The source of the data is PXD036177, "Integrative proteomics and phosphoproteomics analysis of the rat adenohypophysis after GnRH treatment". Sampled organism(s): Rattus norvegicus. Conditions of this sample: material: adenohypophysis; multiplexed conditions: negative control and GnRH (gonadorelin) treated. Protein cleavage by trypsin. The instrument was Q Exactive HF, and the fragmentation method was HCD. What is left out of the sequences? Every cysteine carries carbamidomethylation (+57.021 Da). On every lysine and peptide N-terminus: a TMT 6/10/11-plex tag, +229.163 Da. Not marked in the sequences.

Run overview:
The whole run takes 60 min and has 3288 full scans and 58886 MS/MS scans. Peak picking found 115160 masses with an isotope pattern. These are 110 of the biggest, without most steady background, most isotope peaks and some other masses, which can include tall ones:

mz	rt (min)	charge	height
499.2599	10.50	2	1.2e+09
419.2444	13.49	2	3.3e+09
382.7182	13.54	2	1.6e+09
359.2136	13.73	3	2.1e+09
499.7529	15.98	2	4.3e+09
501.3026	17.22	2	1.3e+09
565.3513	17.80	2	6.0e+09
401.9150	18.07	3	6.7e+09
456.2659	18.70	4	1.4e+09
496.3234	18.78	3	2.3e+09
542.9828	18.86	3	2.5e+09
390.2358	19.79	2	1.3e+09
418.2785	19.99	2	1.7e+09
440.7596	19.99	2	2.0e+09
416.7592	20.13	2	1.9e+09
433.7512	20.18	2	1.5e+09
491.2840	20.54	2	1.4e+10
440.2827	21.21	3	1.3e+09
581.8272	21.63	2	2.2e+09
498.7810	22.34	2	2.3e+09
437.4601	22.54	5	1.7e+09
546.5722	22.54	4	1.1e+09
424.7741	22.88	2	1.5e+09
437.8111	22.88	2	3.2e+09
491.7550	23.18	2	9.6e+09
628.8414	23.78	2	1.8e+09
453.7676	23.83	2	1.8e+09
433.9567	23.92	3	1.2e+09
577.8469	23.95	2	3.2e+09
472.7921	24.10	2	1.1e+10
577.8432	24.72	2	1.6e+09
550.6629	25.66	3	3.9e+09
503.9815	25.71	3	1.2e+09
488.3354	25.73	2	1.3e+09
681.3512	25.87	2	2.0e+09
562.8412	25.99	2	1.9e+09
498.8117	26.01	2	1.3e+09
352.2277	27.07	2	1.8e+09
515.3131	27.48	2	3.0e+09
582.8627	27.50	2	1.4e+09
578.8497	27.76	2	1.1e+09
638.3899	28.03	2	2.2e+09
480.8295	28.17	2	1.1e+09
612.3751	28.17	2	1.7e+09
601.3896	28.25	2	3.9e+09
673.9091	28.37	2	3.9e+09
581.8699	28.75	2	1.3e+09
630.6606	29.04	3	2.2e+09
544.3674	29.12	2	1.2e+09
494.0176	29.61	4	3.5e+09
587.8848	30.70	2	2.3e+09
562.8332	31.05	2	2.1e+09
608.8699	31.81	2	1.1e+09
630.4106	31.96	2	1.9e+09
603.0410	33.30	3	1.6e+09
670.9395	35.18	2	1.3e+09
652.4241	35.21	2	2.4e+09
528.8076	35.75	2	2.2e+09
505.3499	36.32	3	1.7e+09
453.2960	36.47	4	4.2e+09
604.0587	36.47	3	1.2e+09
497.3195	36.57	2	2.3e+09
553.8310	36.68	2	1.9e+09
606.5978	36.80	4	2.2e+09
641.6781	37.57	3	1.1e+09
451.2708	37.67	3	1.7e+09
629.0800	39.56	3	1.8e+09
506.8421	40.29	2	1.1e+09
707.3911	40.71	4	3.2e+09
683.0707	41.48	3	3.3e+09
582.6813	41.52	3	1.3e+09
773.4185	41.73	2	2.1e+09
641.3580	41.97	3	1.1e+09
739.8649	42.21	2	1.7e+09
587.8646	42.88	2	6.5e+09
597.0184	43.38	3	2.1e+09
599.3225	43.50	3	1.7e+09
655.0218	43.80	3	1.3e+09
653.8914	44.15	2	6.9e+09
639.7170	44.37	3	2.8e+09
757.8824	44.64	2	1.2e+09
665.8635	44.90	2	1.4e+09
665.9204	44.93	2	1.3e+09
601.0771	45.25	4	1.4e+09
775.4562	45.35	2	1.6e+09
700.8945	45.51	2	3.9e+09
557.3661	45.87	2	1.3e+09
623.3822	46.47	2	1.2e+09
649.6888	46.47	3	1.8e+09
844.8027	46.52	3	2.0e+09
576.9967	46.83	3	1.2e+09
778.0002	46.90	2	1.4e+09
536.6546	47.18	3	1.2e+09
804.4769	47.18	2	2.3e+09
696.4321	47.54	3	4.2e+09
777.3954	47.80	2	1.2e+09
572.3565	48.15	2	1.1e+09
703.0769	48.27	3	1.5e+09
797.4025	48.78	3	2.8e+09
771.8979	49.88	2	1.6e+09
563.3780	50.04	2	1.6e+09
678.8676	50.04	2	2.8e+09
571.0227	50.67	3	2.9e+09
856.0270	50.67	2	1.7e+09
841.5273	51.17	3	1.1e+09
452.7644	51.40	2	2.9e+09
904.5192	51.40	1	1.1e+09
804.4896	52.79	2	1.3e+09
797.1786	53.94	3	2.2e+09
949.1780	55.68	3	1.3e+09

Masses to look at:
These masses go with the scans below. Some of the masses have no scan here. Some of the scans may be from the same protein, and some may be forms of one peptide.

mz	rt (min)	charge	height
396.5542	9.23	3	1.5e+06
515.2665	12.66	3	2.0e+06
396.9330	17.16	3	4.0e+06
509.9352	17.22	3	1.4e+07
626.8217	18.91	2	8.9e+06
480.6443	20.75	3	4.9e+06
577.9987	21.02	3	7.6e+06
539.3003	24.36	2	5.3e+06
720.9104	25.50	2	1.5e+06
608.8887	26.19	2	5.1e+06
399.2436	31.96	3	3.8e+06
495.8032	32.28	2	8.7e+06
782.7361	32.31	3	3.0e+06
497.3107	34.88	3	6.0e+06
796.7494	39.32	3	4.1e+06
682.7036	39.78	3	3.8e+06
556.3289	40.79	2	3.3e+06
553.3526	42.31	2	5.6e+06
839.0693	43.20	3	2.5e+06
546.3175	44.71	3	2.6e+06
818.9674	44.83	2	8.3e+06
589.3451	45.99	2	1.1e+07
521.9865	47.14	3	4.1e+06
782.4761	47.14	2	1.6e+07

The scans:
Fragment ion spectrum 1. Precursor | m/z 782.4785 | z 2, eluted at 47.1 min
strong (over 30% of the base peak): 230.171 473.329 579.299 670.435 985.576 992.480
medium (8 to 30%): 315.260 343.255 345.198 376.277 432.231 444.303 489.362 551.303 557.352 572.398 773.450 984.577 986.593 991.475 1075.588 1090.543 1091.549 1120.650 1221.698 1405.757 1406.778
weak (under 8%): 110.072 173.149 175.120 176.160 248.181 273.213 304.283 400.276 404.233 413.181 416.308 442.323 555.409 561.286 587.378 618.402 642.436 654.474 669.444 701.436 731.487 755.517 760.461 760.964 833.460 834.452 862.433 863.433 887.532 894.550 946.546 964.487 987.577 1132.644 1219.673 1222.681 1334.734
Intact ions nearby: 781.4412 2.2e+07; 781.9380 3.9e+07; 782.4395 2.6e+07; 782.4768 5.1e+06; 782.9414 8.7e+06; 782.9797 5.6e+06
Interpretation: LTPEYLELK, 0.99
Explained peaks:
376.277: y_1 +K
489.362: y_2 +L
618.402: y_3 +E
731.487: y_4 +L
894.550: y_5 +Y
1120.650: y_7 +PE
1221.698: y_8 +T
343.255: b_1 +L
444.303: b_2 +T
833.460: b_5 +PEY
946.546: b_6 +L
1075.588: b_7 +E
315.260: a_1
416.308: a_2
230.171: whole tag

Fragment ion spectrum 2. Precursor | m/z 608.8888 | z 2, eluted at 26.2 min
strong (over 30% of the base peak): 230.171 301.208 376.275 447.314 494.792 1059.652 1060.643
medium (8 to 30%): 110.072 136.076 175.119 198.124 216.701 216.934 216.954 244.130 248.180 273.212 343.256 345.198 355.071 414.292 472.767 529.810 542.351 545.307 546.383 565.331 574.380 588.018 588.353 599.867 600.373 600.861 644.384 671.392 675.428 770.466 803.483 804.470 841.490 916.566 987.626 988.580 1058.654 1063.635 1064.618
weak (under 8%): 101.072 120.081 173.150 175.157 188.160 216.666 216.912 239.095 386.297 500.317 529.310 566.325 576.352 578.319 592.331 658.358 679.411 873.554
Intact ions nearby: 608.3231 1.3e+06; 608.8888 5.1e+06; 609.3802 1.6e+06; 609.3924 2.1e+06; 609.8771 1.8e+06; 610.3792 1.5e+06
Interpretation: AIQEVAK, 0.99
Explained peaks:
376.275: y_1 +K
447.314: y_2 +A
546.383: y_3 +V
675.428: y_4 +E
803.483: y_5 +Q
916.566: y_6 +I
301.208: b_1 +A
414.292: b_2 +I
542.351: b_3 +Q
671.392: b_4 +E
770.466: b_5 +V
841.490: b_6 +A
273.212: a_1
386.297: a_2
600.373: prec-NH3^2+
101.072: imm(Q)
230.171: whole tag

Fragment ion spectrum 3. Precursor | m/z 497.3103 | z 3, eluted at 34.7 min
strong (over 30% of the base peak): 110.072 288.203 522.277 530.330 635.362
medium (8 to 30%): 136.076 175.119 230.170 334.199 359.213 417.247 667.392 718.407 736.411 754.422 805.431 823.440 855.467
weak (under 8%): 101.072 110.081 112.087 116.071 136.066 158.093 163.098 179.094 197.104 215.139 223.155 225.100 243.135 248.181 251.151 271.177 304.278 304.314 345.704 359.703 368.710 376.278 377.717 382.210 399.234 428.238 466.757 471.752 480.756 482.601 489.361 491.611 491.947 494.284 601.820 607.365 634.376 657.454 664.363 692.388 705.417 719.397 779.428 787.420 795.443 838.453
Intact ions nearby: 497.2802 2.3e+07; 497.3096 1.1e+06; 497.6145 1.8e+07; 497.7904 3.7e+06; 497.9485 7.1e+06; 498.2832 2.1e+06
Interpretation: VAYAAQPALK, 0.75
Explained peaks:
376.278: y_1 +K
489.361: y_2 +L
657.454: y_4 +PA
634.376: b_4
705.417: b_5 +A
101.072: imm(Q)
136.076: imm(Y)
230.170: whole tag
Likely co-fragmented peptide: EYLTSHLEIR (3+, m/z 497.28): y_1 175.119, y_2 288.203, y_3 417.247, b_2 522.277, y_4 530.330, b_3 635.362, y_5 667.392, b_4 736.411, y_6 754.422, b_5 823.440, y_7 855.467

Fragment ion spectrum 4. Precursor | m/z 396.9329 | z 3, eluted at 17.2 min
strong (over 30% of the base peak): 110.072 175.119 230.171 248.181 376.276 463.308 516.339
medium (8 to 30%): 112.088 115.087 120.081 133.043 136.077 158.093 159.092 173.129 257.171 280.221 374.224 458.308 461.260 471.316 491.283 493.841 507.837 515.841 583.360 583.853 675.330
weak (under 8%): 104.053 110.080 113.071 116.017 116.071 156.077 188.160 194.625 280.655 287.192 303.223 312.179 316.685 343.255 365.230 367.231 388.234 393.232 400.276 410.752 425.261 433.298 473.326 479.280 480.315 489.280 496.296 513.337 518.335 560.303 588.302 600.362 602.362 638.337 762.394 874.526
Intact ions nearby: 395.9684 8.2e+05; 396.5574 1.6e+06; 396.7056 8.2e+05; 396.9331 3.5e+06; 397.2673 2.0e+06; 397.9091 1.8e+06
Interpretation: KLTGGVR, 0.90
Explained peaks:
175.119: y_1 +R
388.234: y_4 +GGV
489.280: y_5 +T
602.362: y_6 +L
458.308: b_5^2+
507.837: b_6^2+ +V
158.093: y_1-NH3
112.088: imm(R-NH3)
230.171: whole tag

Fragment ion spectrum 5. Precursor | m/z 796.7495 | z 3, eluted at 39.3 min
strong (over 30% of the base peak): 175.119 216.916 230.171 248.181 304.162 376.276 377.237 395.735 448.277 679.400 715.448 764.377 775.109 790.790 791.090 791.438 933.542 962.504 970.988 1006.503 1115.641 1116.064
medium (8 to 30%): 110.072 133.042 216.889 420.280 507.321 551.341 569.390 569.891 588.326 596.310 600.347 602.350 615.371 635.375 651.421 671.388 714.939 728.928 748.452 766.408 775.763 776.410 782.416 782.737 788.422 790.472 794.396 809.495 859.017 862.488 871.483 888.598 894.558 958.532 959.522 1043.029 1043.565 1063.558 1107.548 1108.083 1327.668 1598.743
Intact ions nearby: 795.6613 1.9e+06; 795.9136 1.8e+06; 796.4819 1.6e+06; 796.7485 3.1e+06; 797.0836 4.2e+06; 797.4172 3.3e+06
Interpretation: FAPGLSCVTYTGDKEER, 0.99
Explained peaks:
175.119: y_1 +R
304.162: y_2 +E
790.472: y_4 +KE
395.735: y_4^2+
1063.558: y_7 +TGD
1327.668: y_9 +TY
970.988: y_15^2+
1006.503: y_16^2+ +A
377.237: b_1 +F
448.277: b_2 +A
602.350: b_4 +PG
715.448: b_5 +L
962.504: b_7 +SC
1598.743: b_13
1043.029: b_15^2+ +KE
1107.548: b_16^2+ +E
1043.565: b_8-H2O
420.280: a_2
133.042: imm(C(cam))
230.171: whole tag

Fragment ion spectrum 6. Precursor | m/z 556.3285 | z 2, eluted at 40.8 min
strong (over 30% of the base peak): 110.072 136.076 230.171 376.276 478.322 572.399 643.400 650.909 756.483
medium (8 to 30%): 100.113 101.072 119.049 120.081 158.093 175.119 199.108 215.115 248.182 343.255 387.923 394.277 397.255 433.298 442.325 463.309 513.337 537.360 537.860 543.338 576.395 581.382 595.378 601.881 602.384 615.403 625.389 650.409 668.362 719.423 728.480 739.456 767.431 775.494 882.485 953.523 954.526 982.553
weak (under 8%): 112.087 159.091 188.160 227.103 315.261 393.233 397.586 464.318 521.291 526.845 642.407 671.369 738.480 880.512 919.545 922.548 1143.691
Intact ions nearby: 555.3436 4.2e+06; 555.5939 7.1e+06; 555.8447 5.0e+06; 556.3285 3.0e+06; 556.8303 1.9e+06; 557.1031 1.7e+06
Interpretation: YGAFVLGR, 0.99
Explained peaks:
175.119: y_1 +R
719.423: y_7
393.233: b_1 +Y
521.291: b_3 +GA
668.362: b_4 +F
767.431: b_5 +V
880.512: b_6 +L
158.093: y_1-NH3
215.115: y_2-NH3
112.087: imm(R-NH3)
120.081: imm(F)
136.076: imm(Y)
230.171: whole tag

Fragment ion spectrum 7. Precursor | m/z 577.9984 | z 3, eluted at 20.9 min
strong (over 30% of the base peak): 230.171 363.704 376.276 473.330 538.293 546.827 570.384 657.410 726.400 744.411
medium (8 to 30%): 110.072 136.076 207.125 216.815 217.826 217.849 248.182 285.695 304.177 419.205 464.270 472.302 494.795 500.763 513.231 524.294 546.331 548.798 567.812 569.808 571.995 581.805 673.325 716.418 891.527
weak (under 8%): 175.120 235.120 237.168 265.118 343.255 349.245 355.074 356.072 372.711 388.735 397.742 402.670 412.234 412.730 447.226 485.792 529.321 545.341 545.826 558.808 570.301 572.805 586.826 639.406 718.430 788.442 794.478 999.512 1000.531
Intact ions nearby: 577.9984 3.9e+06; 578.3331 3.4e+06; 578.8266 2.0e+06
Interpretation: LEGQSPPHSPPK, 0.99
Explained peaks:
376.276: y_1 +K
473.330: y_2 +P
237.168: y_2^2+
570.384: y_3 +P
285.695: y_3^2+
657.410: y_4 +S
794.478: y_5 +H
397.742: y_5^2+
891.527: y_6 +P
494.795: y_7^2+ +P
343.255: b_1 +L
472.302: b_2 +E
529.321: b_3 +G
744.411: b_5 +QS
538.293: b_8^2+ +PPH
581.805: b_9^2+ +S
639.406: y_4-H2O
388.735: y_5-H2O^2+
485.792: y_7-H2O^2+
726.400: b_5-H2O
572.805: b_9-H2O^2+
716.418: a_5
571.995: prec-H2O^3+
207.125: internal PH-CO
235.120: internal PH
419.205: internal SPPH
110.072: imm(H)
230.171: whole tag

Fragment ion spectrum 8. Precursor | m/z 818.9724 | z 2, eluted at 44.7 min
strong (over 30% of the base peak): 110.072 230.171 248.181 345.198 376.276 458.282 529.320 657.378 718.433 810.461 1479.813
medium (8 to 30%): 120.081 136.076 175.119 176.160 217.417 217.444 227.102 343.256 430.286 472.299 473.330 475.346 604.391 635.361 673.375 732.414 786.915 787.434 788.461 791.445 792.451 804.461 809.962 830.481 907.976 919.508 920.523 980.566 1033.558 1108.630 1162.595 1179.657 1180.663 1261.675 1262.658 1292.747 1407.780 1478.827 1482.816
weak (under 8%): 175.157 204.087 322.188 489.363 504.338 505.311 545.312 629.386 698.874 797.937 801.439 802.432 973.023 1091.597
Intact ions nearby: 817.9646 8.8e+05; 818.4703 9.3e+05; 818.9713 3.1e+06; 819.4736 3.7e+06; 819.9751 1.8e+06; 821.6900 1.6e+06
Interpretation: DLAQYVNEVK, 0.99
Explained peaks:
376.276: y_1 +K
475.346: y_2 +V
604.391: y_3 +E
718.433: y_4 +N
980.566: y_6 +YV
1108.630: y_7 +Q
1179.657: y_8 +A
1292.747: y_9 +L
345.198: b_1 +D
458.282: b_2 +L
529.320: b_3 +A
657.378: b_4 +Q
919.508: b_6 +YV
1033.558: b_7 +N
1162.595: b_8 +E
1261.675: b_9 +V
1091.597: y_7-NH3
802.432: b_5-H2O
430.286: a_2
629.386: a_4
809.962: prec-H2O^2+
810.461: prec-NH3^2+
136.076: imm(Y)
230.171: whole tag
1180.663: y_8 13C

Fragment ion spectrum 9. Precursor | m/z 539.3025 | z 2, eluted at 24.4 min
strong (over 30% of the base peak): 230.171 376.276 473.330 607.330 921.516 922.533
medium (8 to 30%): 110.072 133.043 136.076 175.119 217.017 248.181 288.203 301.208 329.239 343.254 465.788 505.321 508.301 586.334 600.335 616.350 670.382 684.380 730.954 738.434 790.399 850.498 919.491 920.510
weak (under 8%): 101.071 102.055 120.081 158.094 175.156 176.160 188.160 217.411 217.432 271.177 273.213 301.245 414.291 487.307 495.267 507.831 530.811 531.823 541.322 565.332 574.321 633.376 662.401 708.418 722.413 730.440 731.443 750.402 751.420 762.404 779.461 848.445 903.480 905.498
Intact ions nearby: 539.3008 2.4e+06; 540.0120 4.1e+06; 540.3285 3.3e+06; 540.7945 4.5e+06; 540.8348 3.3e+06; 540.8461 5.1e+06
Interpretation: ALCSELR, 0.90
Explained peaks:
175.119: y_1 +R
288.203: y_2 +L
301.208: b_1 +A
414.291: b_2 +L
574.321: b_3 +C
790.399: b_5 +SE
903.480: b_6 +L
158.094: y_1-NH3
271.177: y_2-NH3
273.213: a_1
762.404: a_5
102.055: imm(E)
133.043: imm(C(cam))
230.171: whole tag

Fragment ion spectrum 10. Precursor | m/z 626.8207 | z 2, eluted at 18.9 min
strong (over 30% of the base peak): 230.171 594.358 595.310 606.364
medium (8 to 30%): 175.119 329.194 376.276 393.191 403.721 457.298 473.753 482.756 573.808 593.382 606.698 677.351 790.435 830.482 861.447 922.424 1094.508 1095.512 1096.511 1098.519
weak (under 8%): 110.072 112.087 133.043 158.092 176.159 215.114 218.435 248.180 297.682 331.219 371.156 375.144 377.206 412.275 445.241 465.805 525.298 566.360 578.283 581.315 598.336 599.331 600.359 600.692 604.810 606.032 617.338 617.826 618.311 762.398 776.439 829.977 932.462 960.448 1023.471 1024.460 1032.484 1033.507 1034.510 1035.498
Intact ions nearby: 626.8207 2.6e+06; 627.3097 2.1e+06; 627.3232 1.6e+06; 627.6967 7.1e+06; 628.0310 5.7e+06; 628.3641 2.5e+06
Interpretation: TCSVIACGR, 0.90
Explained peaks:
175.119: y_1 +R
762.398: y_7
922.424: y_8 +C
331.219: b_1 +T
578.283: b_3 +CS
677.351: b_4 +V
790.435: b_5 +I
158.092: y_1-NH3
215.114: y_2-NH3
375.144: y_3-NH3
618.311: prec-NH3^2+
112.087: imm(R-NH3)
133.043: imm(C(cam))
230.171: whole tag

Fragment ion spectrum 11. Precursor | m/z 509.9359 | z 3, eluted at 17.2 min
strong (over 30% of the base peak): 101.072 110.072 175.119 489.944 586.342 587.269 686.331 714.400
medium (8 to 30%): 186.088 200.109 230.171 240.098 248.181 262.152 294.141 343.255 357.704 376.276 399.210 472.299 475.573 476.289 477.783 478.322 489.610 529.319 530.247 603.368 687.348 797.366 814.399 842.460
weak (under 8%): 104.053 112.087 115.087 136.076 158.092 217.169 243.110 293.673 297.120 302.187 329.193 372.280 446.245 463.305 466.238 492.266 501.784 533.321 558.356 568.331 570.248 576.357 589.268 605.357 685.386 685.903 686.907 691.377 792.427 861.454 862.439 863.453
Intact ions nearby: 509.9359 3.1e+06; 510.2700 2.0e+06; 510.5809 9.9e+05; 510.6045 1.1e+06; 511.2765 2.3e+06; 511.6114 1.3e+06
Interpretation: LEGGQQVGMHSR, 0.99
Explained peaks:
175.119: y_1 +R
262.152: y_2 +S
399.210: y_3 +H
200.109: y_3^2+
530.247: y_4 +M
587.269: y_5 +G
294.141: y_5^2+
814.399: y_7 +QV
343.255: b_1 +L
472.299: b_2 +E
529.319: b_3 +G
586.342: b_4 +G
714.400: b_5 +Q
842.460: b_6 +Q
158.092: y_1-NH3
570.248: y_5-NH3
797.366: y_7-NH3
568.331: b_4-H2O
186.088: internal GQ
243.110: internal GGQ
101.072: imm(Q)
104.053: imm(M)
110.072: imm(H)
112.087: imm(R-NH3)
230.171: whole tag

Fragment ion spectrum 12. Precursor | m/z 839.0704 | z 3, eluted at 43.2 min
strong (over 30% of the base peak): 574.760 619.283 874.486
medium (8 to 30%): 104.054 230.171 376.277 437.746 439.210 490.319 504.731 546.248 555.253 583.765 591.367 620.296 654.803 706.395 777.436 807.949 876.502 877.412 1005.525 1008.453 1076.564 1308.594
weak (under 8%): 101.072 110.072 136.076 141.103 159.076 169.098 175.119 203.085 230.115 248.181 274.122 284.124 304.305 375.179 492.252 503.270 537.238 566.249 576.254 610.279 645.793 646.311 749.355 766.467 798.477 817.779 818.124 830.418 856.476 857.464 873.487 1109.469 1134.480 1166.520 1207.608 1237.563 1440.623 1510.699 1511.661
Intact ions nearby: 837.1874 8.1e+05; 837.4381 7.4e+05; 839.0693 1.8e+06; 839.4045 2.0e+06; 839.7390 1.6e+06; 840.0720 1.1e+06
Interpretation: MMQEQMTGAAMAMPADTNK, 0.99
Explained peaks:
376.277: y_1 +K
490.319: y_2 +N
591.367: y_3 +T
706.395: y_4 +D
777.436: y_5 +A
874.486: y_6 +P
437.746: y_6^2+
1005.525: y_7 +M
503.270: y_7^2+
1076.564: y_8 +A
1207.608: y_9 +M
492.252: b_2 +MM
749.355: b_4 +QE
877.412: b_5 +Q
1008.453: b_6 +M
1166.520: b_8 +TG
1237.563: b_9 +A
1308.594: b_10 +A
856.476: y_6-H2O
857.464: y_6-NH3
141.103: internal PA-CO
159.076: internal TG
169.098: internal PA
203.085: internal AM
230.115: internal TGA
274.122: internal AAM
284.124: internal PAD
101.072: imm(Q)
104.054: imm(M)
230.171: whole tag

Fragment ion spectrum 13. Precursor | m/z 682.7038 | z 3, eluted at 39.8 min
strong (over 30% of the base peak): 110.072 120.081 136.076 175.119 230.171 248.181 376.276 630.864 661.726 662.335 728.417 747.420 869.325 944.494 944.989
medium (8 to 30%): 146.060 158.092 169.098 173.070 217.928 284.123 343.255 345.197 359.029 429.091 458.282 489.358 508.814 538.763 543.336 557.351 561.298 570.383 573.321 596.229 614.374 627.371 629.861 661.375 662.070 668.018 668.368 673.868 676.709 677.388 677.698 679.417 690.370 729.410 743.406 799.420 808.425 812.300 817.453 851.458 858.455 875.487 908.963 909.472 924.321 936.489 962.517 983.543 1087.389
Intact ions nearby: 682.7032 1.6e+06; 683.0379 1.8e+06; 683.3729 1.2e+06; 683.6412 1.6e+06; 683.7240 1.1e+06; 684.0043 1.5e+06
Interpretation: DYTFSGLKDETVGR, 0.90
Explained peaks:
175.119: y_1 +R
561.298: y_5
851.458: y_13^2+
345.197: b_1 +D
743.406: b_9^2+
858.455: b_11^2+ +ET
936.489: b_13^2+ +VG
158.092: y_1-NH3
677.388: b_8-NH3^2+
799.420: b_10-NH3^2+
676.709: prec-H2O^3+
120.081: imm(F)
136.076: imm(Y)
230.171: whole tag

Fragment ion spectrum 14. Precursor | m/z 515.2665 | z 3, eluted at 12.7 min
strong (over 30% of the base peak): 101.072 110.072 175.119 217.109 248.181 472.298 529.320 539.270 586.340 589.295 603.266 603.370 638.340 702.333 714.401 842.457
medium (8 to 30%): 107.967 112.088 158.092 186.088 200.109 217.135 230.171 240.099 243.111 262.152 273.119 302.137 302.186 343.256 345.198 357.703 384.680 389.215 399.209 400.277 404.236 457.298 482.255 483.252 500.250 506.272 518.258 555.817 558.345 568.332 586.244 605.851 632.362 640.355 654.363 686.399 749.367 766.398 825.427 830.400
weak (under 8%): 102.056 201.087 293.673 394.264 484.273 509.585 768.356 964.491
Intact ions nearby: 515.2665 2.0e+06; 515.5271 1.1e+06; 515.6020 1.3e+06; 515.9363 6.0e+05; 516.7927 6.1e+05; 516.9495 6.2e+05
Against scan 11, this peptide measures about 15.99 Da heavier. Recurring here: scan 11's b_3, b_4, b_5, b_6, y_1, y_2, y_3 and y_3^2+. Shifted by that mass, divided by the ion's charge: scan 11's y_5 to 603.266, y_5^2+ to 302.137, y_7 to 830.400.
Interpretation: LEGGQQVGM(ox)HSR, 0.99
Explained peaks:
175.119: y_1 +R
262.152: y_2 +S
399.209: y_3 +H
200.109: y_3^2+
603.266: y_5 +GM(ox)
302.137: y_5^2+
702.333: y_6 +V
830.400: y_7 +Q
343.256: b_1 +L
472.298: b_2 +E
529.320: b_3 +G
586.340: b_4 +G
714.401: b_5 +Q
842.457: b_6 +Q
158.092: y_1-NH3
539.270: y_5-CH4SO
586.244: y_5-NH3
638.340: y_6-CH4SO
766.398: y_7-CH4SO
568.332: b_4-H2O
825.427: b_6-NH3
558.345: a_4
686.399: a_5
186.088: internal GQ
243.111: internal GGQ
101.072: imm(Q)
102.056: imm(E)
110.072: imm(H)
112.088: imm(R-NH3)
230.171: whole tag

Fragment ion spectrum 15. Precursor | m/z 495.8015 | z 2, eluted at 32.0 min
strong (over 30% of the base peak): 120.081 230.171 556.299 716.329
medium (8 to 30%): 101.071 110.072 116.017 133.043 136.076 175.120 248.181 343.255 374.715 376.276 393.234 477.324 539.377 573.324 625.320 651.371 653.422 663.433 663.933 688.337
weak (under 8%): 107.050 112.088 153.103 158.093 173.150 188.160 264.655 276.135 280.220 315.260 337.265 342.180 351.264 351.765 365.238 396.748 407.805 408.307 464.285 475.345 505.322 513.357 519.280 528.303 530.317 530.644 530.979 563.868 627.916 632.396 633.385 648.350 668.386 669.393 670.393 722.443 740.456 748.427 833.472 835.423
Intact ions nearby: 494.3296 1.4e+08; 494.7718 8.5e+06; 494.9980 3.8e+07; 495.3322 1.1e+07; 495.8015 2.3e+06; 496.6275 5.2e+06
Interpretation: LFAAPSR, 0.80
Explained peaks:
175.120: y_1 +R
648.350: y_6
343.255: b_1 +L
632.396: b_4 +FAA
158.093: y_1-NH3
342.180: y_3-NH3
315.260: a_1
112.088: imm(R-NH3)
120.081: imm(F)
230.171: whole tag

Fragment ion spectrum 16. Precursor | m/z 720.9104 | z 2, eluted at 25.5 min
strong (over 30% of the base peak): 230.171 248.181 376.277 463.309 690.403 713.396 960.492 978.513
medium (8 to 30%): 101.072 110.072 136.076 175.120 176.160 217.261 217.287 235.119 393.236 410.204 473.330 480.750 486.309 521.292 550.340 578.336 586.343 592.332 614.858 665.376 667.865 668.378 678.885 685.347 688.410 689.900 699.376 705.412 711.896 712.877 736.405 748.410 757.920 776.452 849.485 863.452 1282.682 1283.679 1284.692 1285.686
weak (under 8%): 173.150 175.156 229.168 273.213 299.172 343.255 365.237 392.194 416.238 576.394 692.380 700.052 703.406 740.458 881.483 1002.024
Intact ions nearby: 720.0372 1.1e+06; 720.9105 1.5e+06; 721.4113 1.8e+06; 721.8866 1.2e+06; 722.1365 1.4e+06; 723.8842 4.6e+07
Interpretation: YQAIASN(deam)SK, 0.99
Explained peaks:
376.277: y_1 +K
463.309: y_2 +S
578.336: y_3 +N(deam)
736.405: y_5 +AS
849.485: y_6 +I
393.236: b_1 +Y
521.292: b_2 +Q
592.332: b_3 +A
705.412: b_4 +I
776.452: b_5 +A
978.513: b_7 +SN(deam)
365.237: a_1
101.072: imm(Q)
136.076: imm(Y)
230.171: whole tag

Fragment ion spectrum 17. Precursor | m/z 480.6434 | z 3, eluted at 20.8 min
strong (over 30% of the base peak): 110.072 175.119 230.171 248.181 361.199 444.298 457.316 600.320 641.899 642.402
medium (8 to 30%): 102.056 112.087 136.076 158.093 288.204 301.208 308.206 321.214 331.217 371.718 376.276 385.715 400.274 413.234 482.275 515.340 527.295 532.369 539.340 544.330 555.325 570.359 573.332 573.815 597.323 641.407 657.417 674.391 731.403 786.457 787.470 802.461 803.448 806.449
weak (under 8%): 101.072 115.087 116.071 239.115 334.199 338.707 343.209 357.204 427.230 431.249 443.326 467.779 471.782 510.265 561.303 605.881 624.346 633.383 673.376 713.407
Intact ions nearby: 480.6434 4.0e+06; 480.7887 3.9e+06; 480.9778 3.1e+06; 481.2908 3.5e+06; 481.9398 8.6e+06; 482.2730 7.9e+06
Interpretation: ALAAKPPTGR, 0.90
Explained peaks:
175.119: y_1 +R
527.295: y_5
570.359: y_9^2+
301.208: b_1 +A
457.316: b_5^2+
158.093: y_1-NH3
510.265: y_5-NH3
112.087: imm(R-NH3)
230.171: whole tag

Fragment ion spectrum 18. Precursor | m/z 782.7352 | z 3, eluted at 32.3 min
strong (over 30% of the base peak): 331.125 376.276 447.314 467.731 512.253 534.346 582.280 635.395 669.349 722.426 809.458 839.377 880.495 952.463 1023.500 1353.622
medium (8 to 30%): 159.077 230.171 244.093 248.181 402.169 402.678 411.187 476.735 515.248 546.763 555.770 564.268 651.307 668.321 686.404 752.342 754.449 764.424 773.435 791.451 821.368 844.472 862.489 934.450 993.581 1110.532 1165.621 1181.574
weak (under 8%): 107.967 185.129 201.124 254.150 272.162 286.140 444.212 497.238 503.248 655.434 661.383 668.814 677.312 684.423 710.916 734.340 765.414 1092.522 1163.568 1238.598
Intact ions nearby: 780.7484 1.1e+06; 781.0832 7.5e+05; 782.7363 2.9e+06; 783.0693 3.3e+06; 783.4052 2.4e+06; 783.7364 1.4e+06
Interpretation: SCSSTSLASAGDIASSTSAK, 0.99
Explained peaks:
376.276: y_1 +K
447.314: y_2 +A
534.346: y_3 +S
635.395: y_4 +T
722.426: y_5 +S
809.458: y_6 +S
880.495: y_7 +A
993.581: y_8 +I
1165.621: y_10 +GD
564.268: b_3 +SCS
752.342: b_5 +ST
839.377: b_6 +S
952.463: b_7 +L
1023.500: b_8 +A
1110.532: b_9 +S
1181.574: b_10 +A
1238.598: b_11 +G
1353.622: b_12 +D
791.451: y_6-H2O
862.489: y_7-H2O
734.340: b_5-H2O
821.368: b_6-H2O
934.450: b_7-H2O
1092.522: b_9-H2O
1163.568: b_10-H2O
159.077: internal AS
185.129: internal LA
201.124: internal SL
244.093: internal AGD
254.150: internal SLA-H2O
272.162: internal SLA
286.140: internal GDI
331.125: internal SAGD
230.171: whole tag

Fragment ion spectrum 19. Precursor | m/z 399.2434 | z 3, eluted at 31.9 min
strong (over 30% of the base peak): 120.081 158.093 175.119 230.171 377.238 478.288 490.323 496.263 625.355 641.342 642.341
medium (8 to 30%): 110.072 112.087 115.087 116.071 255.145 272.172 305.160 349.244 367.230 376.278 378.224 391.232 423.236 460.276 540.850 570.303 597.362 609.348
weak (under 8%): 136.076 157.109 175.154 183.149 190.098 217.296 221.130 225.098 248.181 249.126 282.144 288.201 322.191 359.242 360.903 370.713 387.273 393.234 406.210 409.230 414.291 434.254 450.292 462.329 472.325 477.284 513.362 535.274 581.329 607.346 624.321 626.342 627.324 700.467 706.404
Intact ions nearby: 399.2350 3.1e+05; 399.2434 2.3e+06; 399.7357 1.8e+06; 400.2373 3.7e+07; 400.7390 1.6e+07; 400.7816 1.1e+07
Interpretation: FLPISHPR, 0.99
Explained peaks:
175.119: y_1 +R
272.172: y_2 +P
409.230: y_3 +H
496.263: y_4 +S
609.348: y_5 +I
706.404: y_6 +P
377.238: b_1 +F
490.323: b_2 +L
700.467: b_4 +PI
157.109: y_1-H2O
158.093: y_1-NH3
255.145: y_2-NH3
349.244: a_1
462.329: a_2
225.098: internal SH
110.072: imm(H)
112.087: imm(R-NH3)
120.081: imm(F)
230.171: whole tag

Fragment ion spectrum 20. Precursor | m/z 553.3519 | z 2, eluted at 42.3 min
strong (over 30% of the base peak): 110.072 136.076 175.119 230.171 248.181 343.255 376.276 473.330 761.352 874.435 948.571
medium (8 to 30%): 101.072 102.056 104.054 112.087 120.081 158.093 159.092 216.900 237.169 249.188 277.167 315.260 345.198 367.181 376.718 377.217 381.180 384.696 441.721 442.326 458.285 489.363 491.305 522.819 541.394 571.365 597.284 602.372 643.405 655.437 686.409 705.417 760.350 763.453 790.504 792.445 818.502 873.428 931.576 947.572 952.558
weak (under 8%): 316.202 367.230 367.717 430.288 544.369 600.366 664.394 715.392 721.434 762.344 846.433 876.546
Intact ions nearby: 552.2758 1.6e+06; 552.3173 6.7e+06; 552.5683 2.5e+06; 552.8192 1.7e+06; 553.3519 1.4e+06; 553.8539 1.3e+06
Interpretation: LVVNYLR, 0.65
Explained peaks:
175.119: y_1 +R
763.453: y_6
343.255: b_1 +L
442.326: b_2 +V
541.394: b_3 +V
655.437: b_4 +N
818.502: b_5 +Y
931.576: b_6 +L
158.093: y_1-NH3
315.260: a_1
790.504: a_5
112.087: imm(R-NH3)
136.076: imm(Y)
230.171: whole tag

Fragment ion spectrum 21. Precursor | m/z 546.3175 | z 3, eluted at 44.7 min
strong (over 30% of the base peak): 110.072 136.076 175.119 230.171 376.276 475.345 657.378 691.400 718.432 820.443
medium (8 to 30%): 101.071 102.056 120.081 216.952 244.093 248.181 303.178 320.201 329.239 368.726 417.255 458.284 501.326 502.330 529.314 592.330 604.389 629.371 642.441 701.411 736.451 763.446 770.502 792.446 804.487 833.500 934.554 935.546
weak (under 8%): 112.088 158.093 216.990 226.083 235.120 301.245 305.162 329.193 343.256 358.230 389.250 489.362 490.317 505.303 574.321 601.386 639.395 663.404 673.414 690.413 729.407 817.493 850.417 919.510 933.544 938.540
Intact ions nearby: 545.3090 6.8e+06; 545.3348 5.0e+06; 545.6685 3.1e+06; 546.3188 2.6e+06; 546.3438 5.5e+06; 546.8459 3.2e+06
Same neutral mass as scan 8, at another charge and at about the same time. Shared peaks include that scan's b_2, b_3, b_4, b_6, y_1, y_2, y_3 and y_4.
Interpretation: DLAQYVNEVK, 0.98
Explained peaks:
376.276: y_1 +K
475.345: y_2 +V
604.389: y_3 +E
718.432: y_4 +N
817.493: y_5 +V
458.284: b_2 +DL
529.314: b_3 +A
657.378: b_4 +Q
820.443: b_5 +Y
919.510: b_6 +V
701.411: y_4-NH3
501.326: a_3
792.446: a_5
226.083: internal NE-H2O
244.093: internal NE
101.071: imm(Q)
102.056: imm(E)
136.076: imm(Y)
230.171: whole tag

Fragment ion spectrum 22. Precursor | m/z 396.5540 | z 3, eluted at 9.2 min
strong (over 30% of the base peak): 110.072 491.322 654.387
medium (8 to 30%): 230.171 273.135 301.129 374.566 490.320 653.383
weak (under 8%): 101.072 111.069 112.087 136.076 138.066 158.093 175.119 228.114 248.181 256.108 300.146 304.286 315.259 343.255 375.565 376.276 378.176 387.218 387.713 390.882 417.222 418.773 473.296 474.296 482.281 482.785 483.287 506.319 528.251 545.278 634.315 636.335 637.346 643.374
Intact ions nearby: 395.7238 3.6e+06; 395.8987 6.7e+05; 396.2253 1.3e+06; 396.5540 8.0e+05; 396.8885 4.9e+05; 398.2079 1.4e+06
Interpretation: IYHQNQR, 0.98
Explained peaks:
175.119: y_1 +R
417.222: y_3 +NQ
545.278: y_4 +Q
343.255: b_1 +I
506.319: b_2 +Y
643.374: b_3 +H
158.093: y_1-NH3
528.251: y_4-NH3
315.259: a_1
390.882: prec-NH3^3+
101.072: imm(Q)
110.072: imm(H)
112.087: imm(R-NH3)
136.076: imm(Y)
230.171: whole tag

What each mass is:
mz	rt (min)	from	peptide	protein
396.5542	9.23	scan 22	IYHQNQR	Kcnd3 (or a close relative)
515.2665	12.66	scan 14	LEGGQQVGM(ox)HSR	Nek9
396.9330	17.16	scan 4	KLTGGVR	UPF0688 protein C1orf174 homolog (Q5M951)
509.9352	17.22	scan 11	LEGGQQVGMHSR	Nek9
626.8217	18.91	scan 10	TCSVIACGR	Mbl1
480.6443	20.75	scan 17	ALAAKPPTGR	Cobl
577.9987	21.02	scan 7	LEGQSPPHSPPK	Ecsit
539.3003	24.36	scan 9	ALCSELR	Mbl1
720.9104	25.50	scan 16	YQAIASN(deam)SK	Erlin1
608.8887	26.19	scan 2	AIQEVAK	Mbl1
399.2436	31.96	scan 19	FLPISHPR	Pdcd11
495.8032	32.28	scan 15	LFAAPSR (uncertain)	Kcnd3, if the peptide is right
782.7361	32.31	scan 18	SCSSTSLASAGDIASSTSAK	UPF0688 protein C1orf174 homolog (Q5M951)
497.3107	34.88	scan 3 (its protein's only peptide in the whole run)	VAYAAQPALK (uncertain)	Ep400, if the peptide is right (rests on one peptide)
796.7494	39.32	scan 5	FAPGLSCVTYTGDKEER	Chd1l
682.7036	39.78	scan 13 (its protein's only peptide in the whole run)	DYTFSGLKDETVGR	Rp2 (rests on one peptide)
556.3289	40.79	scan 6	YGAFVLGR	Pdcd11
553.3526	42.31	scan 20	LVVNYLR (uncertain)	Cobl, if the peptide is right
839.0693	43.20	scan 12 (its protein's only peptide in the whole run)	MMQEQMTGAAMAMPADTNK	Emc3 (rests on one peptide)
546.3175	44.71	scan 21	DLAQYVNEVK	Vav3
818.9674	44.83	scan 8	DLAQYVNEVK	Vav3
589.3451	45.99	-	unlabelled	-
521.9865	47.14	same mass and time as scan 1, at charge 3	LTPEYLELK	Erlin1
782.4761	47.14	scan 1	LTPEYLELK	Erlin1

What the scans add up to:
- Scans 1 and 16: 2 peptides of Erlin-1 (Erlin1, B1WBY7). These scans cover residues 343-351 and 353-361 of its 413 residues.
- Scans 2, 9 and 10: 3 peptides of Mannose-binding protein A (Mbl1, P19999). These scans cover residues 29-37, 143-149 and 163-169 of its 238 residues.
- Scans 4 and 18: 2 peptides of UPF0688 protein C1orf174 homolog (Q5M951). These scans cover residues 5-11 and 20-39 of its 222 residues.
- Scans 6 and 19: 2 peptides of Protein RRP5 homolog (Pdcd11, D3ZNI3). These scans cover residues 1109-1116 and 1736-1743 of its 1877 residues.